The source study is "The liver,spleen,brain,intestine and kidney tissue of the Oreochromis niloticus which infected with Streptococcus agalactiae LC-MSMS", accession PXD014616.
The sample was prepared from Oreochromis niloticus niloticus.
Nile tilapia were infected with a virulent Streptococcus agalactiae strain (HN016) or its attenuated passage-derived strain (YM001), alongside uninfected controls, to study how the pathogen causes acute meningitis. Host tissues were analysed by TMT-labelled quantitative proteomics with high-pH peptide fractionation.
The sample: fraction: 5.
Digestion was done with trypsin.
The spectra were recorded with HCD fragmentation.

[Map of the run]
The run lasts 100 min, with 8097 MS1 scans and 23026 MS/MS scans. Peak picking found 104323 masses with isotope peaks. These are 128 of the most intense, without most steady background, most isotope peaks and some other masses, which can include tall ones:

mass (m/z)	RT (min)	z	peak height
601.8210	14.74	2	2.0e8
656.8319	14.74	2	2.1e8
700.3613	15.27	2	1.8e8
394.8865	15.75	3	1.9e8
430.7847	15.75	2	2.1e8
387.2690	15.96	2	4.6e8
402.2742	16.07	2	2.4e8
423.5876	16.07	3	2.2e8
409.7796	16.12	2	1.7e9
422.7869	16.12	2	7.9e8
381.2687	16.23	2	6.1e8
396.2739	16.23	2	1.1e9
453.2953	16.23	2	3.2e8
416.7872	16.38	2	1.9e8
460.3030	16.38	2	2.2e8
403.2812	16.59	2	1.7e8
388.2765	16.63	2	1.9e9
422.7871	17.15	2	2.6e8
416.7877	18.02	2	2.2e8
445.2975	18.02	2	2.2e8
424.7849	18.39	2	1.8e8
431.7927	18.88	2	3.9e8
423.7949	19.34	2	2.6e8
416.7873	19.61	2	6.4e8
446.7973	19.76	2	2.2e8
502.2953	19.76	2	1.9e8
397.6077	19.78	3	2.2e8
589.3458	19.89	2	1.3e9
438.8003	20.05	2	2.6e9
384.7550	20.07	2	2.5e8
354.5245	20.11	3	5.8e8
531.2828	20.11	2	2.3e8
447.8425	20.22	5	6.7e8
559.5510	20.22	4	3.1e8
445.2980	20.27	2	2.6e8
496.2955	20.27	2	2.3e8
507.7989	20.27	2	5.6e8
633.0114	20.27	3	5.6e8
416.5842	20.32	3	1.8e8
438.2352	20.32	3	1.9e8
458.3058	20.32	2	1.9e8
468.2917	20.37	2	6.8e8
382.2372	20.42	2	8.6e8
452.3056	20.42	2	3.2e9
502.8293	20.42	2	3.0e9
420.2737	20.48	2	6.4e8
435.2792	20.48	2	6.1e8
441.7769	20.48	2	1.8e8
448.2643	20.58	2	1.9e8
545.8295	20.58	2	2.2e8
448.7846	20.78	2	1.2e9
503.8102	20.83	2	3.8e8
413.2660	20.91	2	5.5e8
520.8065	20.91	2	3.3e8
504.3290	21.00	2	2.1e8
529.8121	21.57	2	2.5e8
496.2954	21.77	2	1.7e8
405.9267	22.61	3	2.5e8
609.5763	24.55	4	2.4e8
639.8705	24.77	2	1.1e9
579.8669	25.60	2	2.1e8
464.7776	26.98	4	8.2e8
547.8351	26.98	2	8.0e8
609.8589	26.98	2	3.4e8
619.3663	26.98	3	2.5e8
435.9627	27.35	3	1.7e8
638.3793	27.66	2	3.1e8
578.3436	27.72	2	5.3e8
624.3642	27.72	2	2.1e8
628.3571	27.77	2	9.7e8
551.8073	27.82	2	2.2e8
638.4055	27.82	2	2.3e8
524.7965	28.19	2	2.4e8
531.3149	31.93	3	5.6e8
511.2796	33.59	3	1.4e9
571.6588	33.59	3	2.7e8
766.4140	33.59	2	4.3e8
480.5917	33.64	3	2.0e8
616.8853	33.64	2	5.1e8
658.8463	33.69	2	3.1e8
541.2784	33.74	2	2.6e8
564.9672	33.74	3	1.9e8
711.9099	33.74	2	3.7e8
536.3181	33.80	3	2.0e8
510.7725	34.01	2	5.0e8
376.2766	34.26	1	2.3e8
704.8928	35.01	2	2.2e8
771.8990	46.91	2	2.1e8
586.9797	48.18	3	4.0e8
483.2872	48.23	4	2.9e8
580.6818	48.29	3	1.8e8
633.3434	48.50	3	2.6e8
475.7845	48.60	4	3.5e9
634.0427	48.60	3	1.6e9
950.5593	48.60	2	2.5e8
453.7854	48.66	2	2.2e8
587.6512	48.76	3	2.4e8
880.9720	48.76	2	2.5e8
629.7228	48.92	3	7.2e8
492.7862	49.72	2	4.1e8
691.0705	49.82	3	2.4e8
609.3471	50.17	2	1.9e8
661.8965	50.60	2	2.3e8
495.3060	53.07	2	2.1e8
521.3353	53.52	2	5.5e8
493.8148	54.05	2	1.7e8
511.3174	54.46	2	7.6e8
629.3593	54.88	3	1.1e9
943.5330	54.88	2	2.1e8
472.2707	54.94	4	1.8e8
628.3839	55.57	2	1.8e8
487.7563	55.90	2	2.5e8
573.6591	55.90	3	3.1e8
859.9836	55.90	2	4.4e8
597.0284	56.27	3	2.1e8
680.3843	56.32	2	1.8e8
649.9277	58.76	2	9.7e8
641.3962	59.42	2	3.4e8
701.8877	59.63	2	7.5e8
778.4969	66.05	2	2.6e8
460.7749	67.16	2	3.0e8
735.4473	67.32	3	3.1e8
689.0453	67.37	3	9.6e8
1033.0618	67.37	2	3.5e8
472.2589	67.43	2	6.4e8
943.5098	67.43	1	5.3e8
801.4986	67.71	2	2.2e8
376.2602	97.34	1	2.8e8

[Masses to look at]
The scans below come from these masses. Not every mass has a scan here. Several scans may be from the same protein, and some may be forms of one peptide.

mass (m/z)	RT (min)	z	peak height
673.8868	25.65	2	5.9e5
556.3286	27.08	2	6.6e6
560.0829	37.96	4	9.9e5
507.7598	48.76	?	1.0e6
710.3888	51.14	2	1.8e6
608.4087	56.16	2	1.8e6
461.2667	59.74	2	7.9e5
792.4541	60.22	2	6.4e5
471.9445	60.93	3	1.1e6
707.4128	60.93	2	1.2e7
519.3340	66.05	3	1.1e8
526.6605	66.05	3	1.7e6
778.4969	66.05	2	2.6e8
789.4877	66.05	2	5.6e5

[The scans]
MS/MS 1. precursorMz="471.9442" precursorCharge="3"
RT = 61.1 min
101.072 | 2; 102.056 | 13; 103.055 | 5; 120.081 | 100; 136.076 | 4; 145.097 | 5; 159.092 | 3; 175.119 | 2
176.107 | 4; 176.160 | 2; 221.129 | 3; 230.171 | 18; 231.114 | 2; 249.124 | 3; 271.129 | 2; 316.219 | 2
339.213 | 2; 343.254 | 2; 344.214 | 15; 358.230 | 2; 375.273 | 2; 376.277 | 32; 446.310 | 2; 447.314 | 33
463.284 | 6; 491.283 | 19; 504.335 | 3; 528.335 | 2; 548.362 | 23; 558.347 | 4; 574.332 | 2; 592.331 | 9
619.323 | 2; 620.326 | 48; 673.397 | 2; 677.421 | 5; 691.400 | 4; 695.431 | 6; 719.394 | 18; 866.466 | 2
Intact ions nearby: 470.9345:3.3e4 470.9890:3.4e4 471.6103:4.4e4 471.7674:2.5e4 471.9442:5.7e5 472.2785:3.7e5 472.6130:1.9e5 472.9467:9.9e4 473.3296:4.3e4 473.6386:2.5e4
Annotation:
102.056: E immonium
120.081: F immonium
221.129: int. FT-CO
230.171: cleaved tag
231.114: int. FT-H2O
249.124: int. FT
316.219: a1+
339.213: y4-H2O++
344.214: b1+
376.277: y1+
447.314: y2+
463.284: a2+
491.283: b2+
548.362: y3+
592.331: a3+
620.326: b3+
677.421: y4-H2O+
691.400: a4+
695.431: y4+
719.394: b4+
866.466: b5+
Candidates: {"[TMT6plex]-NFEVFTAK[TMT6plex]": "99%"}

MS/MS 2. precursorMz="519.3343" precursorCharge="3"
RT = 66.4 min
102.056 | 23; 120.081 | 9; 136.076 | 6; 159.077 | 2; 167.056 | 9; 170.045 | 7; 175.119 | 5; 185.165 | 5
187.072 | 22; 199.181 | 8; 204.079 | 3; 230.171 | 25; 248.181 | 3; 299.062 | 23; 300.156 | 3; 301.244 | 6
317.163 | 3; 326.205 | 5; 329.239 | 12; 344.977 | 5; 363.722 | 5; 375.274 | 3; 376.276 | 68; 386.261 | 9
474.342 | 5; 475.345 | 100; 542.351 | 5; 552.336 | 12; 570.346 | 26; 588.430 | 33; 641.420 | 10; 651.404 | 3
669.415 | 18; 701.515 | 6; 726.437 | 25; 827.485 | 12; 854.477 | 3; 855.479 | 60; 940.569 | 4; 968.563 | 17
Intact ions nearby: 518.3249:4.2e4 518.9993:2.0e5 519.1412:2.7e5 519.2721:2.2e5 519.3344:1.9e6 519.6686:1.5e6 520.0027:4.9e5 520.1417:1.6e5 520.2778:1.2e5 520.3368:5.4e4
Annotation:
102.056: E immonium
159.077: int. GE-CO
187.072: int. GE
230.171: cleaved tag
300.156: int. GEL
301.244: a1+
329.239: b1+
376.276: y1+
386.261: b2+
475.345: y2+
542.351: a4+
552.336: b4-H2O+
570.346: b4+
588.430: y3+
641.420: a5+
651.404: b5-H2O+
669.415: b5+
701.515: y4+
726.437: b6+
827.485: a7+
855.479: b7+
940.569: a8+
968.563: b8+
Candidates: {"[TMT6plex]-VGPSVGELIVK[TMT6plex]": "99%"}

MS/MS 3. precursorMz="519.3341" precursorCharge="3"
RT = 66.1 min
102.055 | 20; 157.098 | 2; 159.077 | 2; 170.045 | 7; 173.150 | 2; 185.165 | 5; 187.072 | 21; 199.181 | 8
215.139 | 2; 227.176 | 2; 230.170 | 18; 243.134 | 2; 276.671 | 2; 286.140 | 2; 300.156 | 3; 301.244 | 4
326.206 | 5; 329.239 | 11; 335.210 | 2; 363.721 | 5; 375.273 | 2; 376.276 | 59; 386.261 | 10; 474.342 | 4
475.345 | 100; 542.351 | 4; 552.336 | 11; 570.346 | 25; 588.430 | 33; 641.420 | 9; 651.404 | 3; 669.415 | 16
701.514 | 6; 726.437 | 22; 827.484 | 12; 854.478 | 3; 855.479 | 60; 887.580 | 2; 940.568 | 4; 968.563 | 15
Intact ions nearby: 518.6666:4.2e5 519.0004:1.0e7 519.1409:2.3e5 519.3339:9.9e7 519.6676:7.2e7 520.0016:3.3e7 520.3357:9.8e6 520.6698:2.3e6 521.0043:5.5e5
Same precursor as scan 2 and at about the same time. The peaks in common include scan 2's b5+, b6+, b7+, b8+, y1+, y2+, y3+ and y4+.
Annotation:
102.055: E immonium
157.098: int. VG
159.077: int. GE-CO
187.072: int. GE
199.181: int. LI-CO
215.139: int. EL-CO
227.176: int. LI
230.170: cleaved tag
243.134: int. EL
286.140: int. VGE
300.156: int. GEL
301.244: a1+
329.239: b1+
376.276: y1+
386.261: b2+
475.345: y2+
542.351: a4+
552.336: b4-H2O+
570.346: b4+
588.430: y3+
641.420: a5+
651.404: b5-H2O+
669.415: b5+
701.514: y4+
726.437: b6+
827.484: a7+
855.479: b7+
887.580: y6+
940.568: a8+
968.563: b8+
Candidates: {"[TMT6plex]-VGPSVGELIVK[TMT6plex]": "99%"}

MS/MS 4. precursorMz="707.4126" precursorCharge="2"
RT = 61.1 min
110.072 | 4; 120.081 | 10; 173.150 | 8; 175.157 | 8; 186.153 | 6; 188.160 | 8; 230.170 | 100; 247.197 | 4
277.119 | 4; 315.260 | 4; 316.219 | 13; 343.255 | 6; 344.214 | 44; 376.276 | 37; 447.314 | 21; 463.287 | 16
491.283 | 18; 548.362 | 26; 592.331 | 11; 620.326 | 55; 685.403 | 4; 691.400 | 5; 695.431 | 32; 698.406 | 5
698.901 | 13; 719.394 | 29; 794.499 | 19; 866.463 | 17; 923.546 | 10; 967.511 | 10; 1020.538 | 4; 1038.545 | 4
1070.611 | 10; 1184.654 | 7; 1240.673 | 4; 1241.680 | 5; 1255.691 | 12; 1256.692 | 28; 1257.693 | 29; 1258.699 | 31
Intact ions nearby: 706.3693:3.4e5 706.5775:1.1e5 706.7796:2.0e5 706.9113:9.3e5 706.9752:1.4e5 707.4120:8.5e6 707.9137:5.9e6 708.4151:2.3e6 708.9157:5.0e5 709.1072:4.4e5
The same neutral mass as scan 1, in a different charge state and at about the same time. Shared peaks include scan 1's b2+, b3+, b4+, b5+, y1+, y2+, y3+ and y4+.
Annotation:
120.081: F immonium
230.170: cleaved tag
277.119: int. FE
316.219: a1+
344.214: b1+
376.276: y1+
447.314: y2+
463.287: a2+
491.283: b2+
548.362: y3+
592.331: a3+
620.326: b3+
691.400: a4+
695.431: y4+
698.406: prec-H2O++
698.901: prec-NH3++
719.394: b4+
794.499: y5+
866.463: b5+
923.546: y6+
967.511: b6+
1020.538: b7-H2O+
1038.545: b7+
1070.611: y7+
Candidates: {"[TMT6plex]-NFEVFTAK[TMT6plex]": "99%"}

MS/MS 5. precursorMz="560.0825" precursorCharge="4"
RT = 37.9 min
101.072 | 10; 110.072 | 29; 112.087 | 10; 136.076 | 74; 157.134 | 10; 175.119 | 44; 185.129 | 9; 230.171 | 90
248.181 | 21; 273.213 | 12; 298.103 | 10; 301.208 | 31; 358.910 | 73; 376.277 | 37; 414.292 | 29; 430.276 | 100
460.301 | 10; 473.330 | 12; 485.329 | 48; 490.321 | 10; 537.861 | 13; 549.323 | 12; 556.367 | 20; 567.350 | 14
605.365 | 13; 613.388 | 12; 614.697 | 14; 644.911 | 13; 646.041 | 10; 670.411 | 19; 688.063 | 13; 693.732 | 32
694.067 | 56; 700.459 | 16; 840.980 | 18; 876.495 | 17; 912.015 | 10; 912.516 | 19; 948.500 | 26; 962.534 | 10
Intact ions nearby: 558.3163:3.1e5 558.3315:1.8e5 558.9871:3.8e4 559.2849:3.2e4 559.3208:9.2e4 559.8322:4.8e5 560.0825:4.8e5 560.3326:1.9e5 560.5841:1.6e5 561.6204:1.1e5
Annotation:
112.087: R-NH3 immonium
136.076: Y immonium
157.134: int. LA-CO
175.119: y1+
185.129: int. LA
230.171: cleaved tag
273.213: a1+
301.208: b1+
358.910: y5+++
414.292: b2+
430.276: y7+++
485.329: b3+
537.861: y5++
556.367: b4+
613.388: b5+
644.911: y7++
646.041: y14+++
670.411: b6+
688.063: b14+++
840.980: y11++
876.495: y12++
912.015: y13++
912.516: y13++ 13C
948.500: b8+
Candidates: {"[TMT6plex]-ALAAGGYDVDK[TMT6plex]NK[TMT6plex]AR via the M+1 peak": "99%"}

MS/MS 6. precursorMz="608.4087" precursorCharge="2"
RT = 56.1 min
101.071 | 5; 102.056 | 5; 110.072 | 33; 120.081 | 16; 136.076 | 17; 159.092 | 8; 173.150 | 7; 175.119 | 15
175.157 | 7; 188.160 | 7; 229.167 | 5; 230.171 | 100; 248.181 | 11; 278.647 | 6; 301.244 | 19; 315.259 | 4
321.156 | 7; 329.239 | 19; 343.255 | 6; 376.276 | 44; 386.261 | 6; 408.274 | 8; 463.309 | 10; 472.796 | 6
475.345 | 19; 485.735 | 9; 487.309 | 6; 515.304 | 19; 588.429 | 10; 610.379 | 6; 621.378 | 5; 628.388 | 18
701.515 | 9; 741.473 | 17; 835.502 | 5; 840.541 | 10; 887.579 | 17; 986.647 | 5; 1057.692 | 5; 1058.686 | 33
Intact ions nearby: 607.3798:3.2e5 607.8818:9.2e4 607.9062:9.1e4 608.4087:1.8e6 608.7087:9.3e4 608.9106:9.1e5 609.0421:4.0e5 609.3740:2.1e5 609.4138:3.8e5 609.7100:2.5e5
Relative to scan 3, this peptide measures about 340.18 Da lighter. The peaks in common include scan 3's b1+, b2+, y1+, y2+, y3+, y4+ and y6+. Shifted by that mass: that scan's b7+ to 515.304 (b3+ here), b8+ to 628.388 (b4+ here).
Annotation:
102.056: E immonium
230.171: cleaved tag
301.244: a1+
329.239: b1+
376.276: y1+
386.261: b2+
475.345: y2+
487.309: a3+
515.304: b3+
588.429: y3+
610.379: b4-H2O+
628.388: b4+
701.515: y4+
741.473: b5+
840.541: b6+
887.579: y6+
Candidates: {"[TMT6plex]-VGELIVK[TMT6plex]": "98%"}

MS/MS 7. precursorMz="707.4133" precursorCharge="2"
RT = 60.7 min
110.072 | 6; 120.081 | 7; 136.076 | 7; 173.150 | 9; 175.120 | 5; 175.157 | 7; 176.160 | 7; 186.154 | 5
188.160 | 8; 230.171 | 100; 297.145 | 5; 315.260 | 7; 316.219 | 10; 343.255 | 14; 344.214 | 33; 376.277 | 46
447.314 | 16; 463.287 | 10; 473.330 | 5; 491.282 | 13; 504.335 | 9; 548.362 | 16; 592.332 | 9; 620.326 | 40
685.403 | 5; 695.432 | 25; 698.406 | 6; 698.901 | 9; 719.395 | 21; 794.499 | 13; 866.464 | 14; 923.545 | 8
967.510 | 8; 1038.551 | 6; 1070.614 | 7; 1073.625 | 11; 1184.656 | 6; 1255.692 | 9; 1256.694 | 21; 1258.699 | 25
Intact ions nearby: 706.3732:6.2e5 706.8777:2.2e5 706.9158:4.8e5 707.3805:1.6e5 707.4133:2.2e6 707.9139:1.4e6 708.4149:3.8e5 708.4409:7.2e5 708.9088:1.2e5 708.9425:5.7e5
The same neutral mass as scan 1, in a different charge state and at about the same time. Shared peaks include that scan's b2+, b3+, b4+, b5+, y1+, y2+, y3+ and y4+.
Annotation:
120.081: F immonium
230.171: cleaved tag
316.219: a1+
344.214: b1+
376.277: y1+
447.314: y2+
463.287: a2+
491.282: b2+
548.362: y3+
592.332: a3+
620.326: b3+
695.432: y4+
698.406: prec-H2O++
698.901: prec-NH3++
719.395: b4+
794.499: y5+
866.464: b5+
923.545: y6+
967.510: b6+
1038.551: b7+
1070.614: y7+
Candidates: {"[TMT6plex]-NFEVFTAK[TMT6plex]": "99%"}

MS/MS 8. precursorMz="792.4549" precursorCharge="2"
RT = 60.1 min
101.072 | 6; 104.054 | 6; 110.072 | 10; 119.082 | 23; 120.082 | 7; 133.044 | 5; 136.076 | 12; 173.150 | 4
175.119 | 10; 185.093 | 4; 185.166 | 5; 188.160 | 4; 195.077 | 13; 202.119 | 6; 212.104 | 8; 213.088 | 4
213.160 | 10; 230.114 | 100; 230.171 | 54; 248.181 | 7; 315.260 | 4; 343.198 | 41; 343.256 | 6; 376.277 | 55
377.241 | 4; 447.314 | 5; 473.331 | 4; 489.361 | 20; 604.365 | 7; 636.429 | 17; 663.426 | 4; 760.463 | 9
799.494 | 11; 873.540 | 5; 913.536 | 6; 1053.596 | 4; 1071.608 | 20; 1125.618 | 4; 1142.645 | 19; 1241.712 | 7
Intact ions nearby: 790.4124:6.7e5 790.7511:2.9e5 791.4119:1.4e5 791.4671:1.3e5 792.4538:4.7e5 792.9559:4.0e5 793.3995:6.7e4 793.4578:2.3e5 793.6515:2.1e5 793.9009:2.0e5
Annotation:
101.072: Q immonium
120.082: F immonium
136.076: Y immonium
185.166: int. LV-CO
202.119: a2+
212.104: b2-H2O+
213.088: b2-NH3+
213.160: int. LV
230.114: b2+
230.171: cleaved tag
343.198: b3+
376.277: y1+
489.361: y2+
636.429: y3+
799.494: y4+
913.536: y5+
1053.596: y7-H2O+
1071.608: y7+
1125.618: y8-NH3+
1142.645: y8+
1241.712: y9+
Candidates: {"TQLVAGTNYFIK[TMT6plex]": "99%"}

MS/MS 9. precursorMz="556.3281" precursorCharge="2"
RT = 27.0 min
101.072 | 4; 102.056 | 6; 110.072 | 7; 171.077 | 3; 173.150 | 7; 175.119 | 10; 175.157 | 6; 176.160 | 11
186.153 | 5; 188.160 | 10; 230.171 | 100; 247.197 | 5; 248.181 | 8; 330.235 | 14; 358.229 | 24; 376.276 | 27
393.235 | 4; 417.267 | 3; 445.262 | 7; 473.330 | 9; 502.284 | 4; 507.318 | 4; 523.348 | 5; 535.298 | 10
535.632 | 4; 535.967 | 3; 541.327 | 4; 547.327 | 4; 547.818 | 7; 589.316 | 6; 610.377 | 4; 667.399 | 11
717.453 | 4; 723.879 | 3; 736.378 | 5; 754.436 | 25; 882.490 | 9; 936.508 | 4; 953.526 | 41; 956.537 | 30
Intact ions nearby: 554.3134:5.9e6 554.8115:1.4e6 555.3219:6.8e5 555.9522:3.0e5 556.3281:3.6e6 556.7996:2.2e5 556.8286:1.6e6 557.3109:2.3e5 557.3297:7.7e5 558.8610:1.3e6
Annotation:
230.171: cleaved tag
330.235: a2+
358.229: b2+
376.276: y1+
417.267: a3+
445.262: b3+
502.284: b4+
523.348: y2+
547.327: prec-H2O++
547.818: prec-NH3++
589.316: b5+
610.377: y3+
667.399: y4+
736.378: b6+
754.436: y5+
Candidates: {"[TMT6plex]-GASGSFK[TMT6plex]": "99%"}

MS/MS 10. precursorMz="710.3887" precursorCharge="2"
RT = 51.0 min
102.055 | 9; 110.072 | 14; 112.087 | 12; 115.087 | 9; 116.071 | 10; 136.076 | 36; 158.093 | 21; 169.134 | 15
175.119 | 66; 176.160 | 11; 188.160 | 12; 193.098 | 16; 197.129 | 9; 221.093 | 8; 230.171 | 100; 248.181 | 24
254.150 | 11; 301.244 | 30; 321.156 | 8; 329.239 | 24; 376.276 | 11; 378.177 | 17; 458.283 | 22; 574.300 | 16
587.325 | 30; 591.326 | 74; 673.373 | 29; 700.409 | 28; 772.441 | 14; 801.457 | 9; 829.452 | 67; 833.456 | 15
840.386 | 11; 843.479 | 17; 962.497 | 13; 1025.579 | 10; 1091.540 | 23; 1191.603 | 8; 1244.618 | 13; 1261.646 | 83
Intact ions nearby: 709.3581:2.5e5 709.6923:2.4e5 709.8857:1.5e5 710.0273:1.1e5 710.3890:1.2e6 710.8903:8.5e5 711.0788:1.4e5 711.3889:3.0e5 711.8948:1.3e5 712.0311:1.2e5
Annotation:
102.055: E immonium
112.087: R-NH3 immonium
136.076: Y immonium
158.093: y1-NH3+
169.134: int. PV-CO
175.119: y1+
193.098: int. GY-CO
197.129: int. PV
221.093: int. GY
230.171: cleaved tag
254.150: int. PVG
301.244: a1+
321.156: y2-NH3+
329.239: b1+
378.177: y3-NH3+
458.283: b2+
574.300: y5-NH3+
587.325: b3+
591.326: y5+
700.409: b4+
801.457: a5+
829.452: b5+
833.456: y7+
962.497: y8+
1025.579: b7+
1091.540: y9+
Candidates: {"[TMT6plex]-VEELEPVGYR": "99%"}

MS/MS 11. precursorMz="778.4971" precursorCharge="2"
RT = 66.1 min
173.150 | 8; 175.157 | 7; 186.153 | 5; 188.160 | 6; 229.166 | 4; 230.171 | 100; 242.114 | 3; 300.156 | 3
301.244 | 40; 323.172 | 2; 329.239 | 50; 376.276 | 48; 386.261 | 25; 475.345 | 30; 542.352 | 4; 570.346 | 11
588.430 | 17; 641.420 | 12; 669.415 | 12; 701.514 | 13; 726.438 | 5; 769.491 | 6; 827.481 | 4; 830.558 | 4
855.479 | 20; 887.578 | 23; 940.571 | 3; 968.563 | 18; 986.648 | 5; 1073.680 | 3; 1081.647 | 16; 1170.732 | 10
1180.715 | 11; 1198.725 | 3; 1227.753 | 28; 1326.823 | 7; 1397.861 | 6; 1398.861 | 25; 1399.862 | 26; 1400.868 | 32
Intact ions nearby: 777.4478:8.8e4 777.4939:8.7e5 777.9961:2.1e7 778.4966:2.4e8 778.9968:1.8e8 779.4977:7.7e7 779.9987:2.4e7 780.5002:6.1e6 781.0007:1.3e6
Same neutral mass as scan 3, in a different charge state and at about the same time. The peaks in common include scan 3's b6+, b7+, b8+, y1+, y2+, y3+, y4+ and y6+.
Annotation:
230.171: cleaved tag
242.114: int. GPS
300.156: int. GEL
301.244: a1+
329.239: b1+
376.276: y1+
386.261: b2+
475.345: y2+
542.352: a4+
570.346: b4+
588.430: y3+
641.420: a5+
669.415: b5+
701.514: y4+
726.438: b6+
769.491: prec-H2O++
827.481: a7+
830.558: y5+
855.479: b7+
887.578: y6+
940.571: a8+
968.563: b8+
986.648: y7+
1073.680: y8+
1081.647: b9+
1170.732: y9+
1180.715: b10+
1227.753: y10+
Candidates: {"[TMT6plex]-VGPSVGELIVK[TMT6plex]": "99%"}

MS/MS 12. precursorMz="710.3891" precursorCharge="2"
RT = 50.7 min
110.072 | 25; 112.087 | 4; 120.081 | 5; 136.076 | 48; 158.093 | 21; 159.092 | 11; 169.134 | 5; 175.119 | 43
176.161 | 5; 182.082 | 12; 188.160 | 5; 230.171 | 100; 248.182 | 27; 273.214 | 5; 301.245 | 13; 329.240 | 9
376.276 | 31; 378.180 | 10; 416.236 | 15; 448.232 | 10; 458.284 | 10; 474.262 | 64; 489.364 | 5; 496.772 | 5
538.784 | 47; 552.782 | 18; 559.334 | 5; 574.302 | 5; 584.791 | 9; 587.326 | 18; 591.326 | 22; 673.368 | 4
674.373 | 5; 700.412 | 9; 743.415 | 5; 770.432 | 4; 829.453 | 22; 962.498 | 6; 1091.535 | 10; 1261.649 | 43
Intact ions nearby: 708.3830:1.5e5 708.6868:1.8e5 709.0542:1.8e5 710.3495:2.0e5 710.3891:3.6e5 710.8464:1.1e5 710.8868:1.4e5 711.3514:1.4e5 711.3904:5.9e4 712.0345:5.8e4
Same precursor as scan 10 and at about the same time. Recurring here: that scan's b2+, b3+, b4+, b5+, y1+, y5+, y8+ and y9+.
Annotation:
112.087: R-NH3 immonium
136.076: Y immonium
158.093: y1-NH3+
175.119: y1+
230.171: cleaved tag
301.245: a1+
329.240: b1+
378.180: y3-NH3+
458.284: b2+
559.334: a3+
574.302: y5-NH3+
587.326: b3+
591.326: y5+
700.412: b4+
829.453: b5+
962.498: y8+
1091.535: y9+
Candidates: {"[TMT6plex]-VEELEPVGYR": "99%"}

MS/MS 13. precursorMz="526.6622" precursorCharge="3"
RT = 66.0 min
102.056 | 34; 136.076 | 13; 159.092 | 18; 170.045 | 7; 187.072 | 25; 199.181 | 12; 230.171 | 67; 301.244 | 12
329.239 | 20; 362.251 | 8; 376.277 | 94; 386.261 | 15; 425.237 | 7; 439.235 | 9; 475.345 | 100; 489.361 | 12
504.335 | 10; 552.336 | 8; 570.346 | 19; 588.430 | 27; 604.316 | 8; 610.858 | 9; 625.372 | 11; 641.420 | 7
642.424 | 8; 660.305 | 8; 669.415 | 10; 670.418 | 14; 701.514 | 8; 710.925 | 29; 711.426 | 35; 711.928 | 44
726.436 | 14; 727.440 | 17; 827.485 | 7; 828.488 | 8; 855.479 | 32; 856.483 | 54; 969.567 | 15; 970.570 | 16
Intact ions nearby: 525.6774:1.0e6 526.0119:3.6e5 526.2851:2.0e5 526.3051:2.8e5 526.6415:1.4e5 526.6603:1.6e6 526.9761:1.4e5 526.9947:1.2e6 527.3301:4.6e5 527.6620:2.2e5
Against scan 2, this peptide measures about 21.98 Da heavier. Shared peaks include that scan's b2+, b4+, b5+, b6+, y1+, y2+, y3+ and y4+.
Annotation:
230.171: cleaved tag
301.244: a1+
329.239: b1+
376.277: y1+
386.261: b2+
475.345: y2+
552.336: b4-H2O+
570.346: b4+
588.430: y3+
625.372: y10++
641.420: a5+
669.415: b5+
701.514: y4+
726.436: b6+
Candidates: {"[TMT6plex]-VGPSVGELIVK[TMT6plex] plus a sodium ion in place of a proton (+21.982 Da), site not determined": "90%"}

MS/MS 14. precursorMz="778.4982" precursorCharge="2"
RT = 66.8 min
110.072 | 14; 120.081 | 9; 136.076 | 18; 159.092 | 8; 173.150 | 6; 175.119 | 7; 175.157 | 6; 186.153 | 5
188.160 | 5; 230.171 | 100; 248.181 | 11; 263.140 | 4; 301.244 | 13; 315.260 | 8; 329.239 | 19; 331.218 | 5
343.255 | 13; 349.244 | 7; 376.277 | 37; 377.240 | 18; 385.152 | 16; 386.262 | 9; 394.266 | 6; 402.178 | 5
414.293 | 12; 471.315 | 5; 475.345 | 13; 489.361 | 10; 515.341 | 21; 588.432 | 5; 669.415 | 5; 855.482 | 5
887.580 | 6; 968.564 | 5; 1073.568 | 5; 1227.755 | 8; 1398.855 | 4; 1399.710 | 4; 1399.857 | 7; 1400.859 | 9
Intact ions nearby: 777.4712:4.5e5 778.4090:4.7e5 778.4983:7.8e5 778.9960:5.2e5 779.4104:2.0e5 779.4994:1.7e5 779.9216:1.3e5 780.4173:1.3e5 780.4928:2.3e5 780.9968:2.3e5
The same neutral mass as scan 2, at another charge and at about the same time. Shared peaks include that scan's b1+, b2+, b5+, b7+, b8+, y1+, y2+ and y3+.
Annotation:
230.171: cleaved tag
301.244: a1+
329.239: b1+
376.277: y1+
386.262: b2+
475.345: y2+
588.432: y3+
669.415: b5+
855.482: b7+
887.580: y6+
968.564: b8+
1227.755: y10+
Candidates: {"[TMT6plex]-VGPSVGELIVK[TMT6plex]": "99%"}

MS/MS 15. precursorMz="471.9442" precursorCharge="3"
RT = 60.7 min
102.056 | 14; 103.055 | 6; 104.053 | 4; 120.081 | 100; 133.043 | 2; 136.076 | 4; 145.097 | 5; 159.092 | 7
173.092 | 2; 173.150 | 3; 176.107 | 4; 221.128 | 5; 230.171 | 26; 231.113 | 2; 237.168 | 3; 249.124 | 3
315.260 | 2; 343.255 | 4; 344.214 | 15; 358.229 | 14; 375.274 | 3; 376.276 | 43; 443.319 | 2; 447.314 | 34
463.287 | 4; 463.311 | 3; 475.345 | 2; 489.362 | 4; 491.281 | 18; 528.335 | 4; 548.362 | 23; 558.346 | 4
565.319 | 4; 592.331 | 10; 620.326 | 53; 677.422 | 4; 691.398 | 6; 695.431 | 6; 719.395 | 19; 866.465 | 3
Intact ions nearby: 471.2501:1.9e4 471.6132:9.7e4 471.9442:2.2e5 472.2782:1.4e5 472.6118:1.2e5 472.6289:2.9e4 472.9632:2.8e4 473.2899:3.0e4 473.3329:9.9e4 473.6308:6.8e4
Same precursor as scan 1 and at about the same time. Shared peaks include scan 1's b2+, b3+, b4+, b5+, y1+, y2+, y3+ and y4+.
Annotation:
102.056: E immonium
120.081: F immonium
145.097: int. TA-CO
173.092: int. TA
221.128: int. FT-CO
230.171: cleaved tag
231.113: int. FT-H2O
249.124: int. FT
344.214: b1+
376.276: y1+
447.314: y2+
463.287: a2+
491.281: b2+
548.362: y3+
592.331: a3+
620.326: b3+
677.422: y4-H2O+
691.398: a4+
695.431: y4+
719.395: b4+
866.465: b5+
Candidates: {"[TMT6plex]-NFEVFTAK[TMT6plex]": "99%"}

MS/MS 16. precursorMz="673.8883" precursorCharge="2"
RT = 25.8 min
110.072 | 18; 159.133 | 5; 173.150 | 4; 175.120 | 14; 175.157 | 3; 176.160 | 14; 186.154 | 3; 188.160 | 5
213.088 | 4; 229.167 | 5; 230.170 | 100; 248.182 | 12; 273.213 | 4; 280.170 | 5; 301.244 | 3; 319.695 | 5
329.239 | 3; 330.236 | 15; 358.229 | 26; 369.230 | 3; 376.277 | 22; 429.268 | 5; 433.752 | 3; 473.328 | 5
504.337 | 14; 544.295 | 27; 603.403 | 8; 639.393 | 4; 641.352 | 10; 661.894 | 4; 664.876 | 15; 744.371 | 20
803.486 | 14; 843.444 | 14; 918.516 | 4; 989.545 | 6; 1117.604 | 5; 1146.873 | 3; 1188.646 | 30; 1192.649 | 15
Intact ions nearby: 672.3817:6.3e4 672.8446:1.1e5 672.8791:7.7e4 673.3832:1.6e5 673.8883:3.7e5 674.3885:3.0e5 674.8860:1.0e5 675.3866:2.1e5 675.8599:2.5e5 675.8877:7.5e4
Annotation:
230.170: cleaved tag
330.236: a1+
358.229: b1+
376.277: y1+
429.268: b2+
504.337: y2+
544.295: b3+
603.403: y3+
744.371: b5+
803.486: y5+
843.444: b6+
918.516: y6+
989.545: y7+
Candidates: {"[TMT6plex]-QADEAVQK[TMT6plex]": "99%"}

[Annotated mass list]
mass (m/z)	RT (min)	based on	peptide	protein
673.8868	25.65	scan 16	[TMT6plex]-QADEAVQK[TMT6plex]	a variant or close relative of Cystatin-B (A0A669CGK0)
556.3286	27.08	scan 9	[TMT6plex]-GASGSFK[TMT6plex]	Histone H1 (A0A669EYI2)
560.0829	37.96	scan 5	[TMT6plex]-ALAAGGYDVDK[TMT6plex]NK[TMT6plex]AR via the M+1 peak	Histone H1 (A0A669EYI2)
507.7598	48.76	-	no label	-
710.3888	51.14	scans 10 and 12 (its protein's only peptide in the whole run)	[TMT6plex]-VEELEPVGYR	thy1 (rests on one peptide)
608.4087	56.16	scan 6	[TMT6plex]-VGELIVK[TMT6plex]	Histone H1 (A0A669EYI2)
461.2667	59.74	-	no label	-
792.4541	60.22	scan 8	TQLVAGTNYFIK[TMT6plex]	Cystatin-B (A0A669CGK0)
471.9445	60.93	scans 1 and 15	[TMT6plex]-NFEVFTAK[TMT6plex]	Cystatin-B (A0A669CGK0)
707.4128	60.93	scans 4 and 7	[TMT6plex]-NFEVFTAK[TMT6plex]	Cystatin-B (A0A669CGK0)
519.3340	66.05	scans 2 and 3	[TMT6plex]-VGPSVGELIVK[TMT6plex]	Histone H1 (A0A669EYI2)
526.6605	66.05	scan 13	[TMT6plex]-VGPSVGELIVK[TMT6plex] plus a sodium ion in place of a proton (+21.982 Da), site not determined	Histone H1 (A0A669EYI2)
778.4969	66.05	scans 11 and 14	[TMT6plex]-VGPSVGELIVK[TMT6plex]	Histone H1 (A0A669EYI2)
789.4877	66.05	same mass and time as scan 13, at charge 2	[TMT6plex]-VGPSVGELIVK[TMT6plex] plus a sodium ion in place of a proton (+21.982 Da), site not determined	Histone H1 (A0A669EYI2)

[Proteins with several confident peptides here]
- Scans 1, 4, 7, 8, 15 and 16: 3 peptides of Cystatin-B (LOC109203571, A0A669CGK0) or of its close relatives.
- Scans 2, 3, 5, 6, 9, 11, 13 and 14: 4 peptides of Histone H1 (A0A669EYI2). These scans cover residues 29-39, 58-72 and 93-99 of its 261 residues.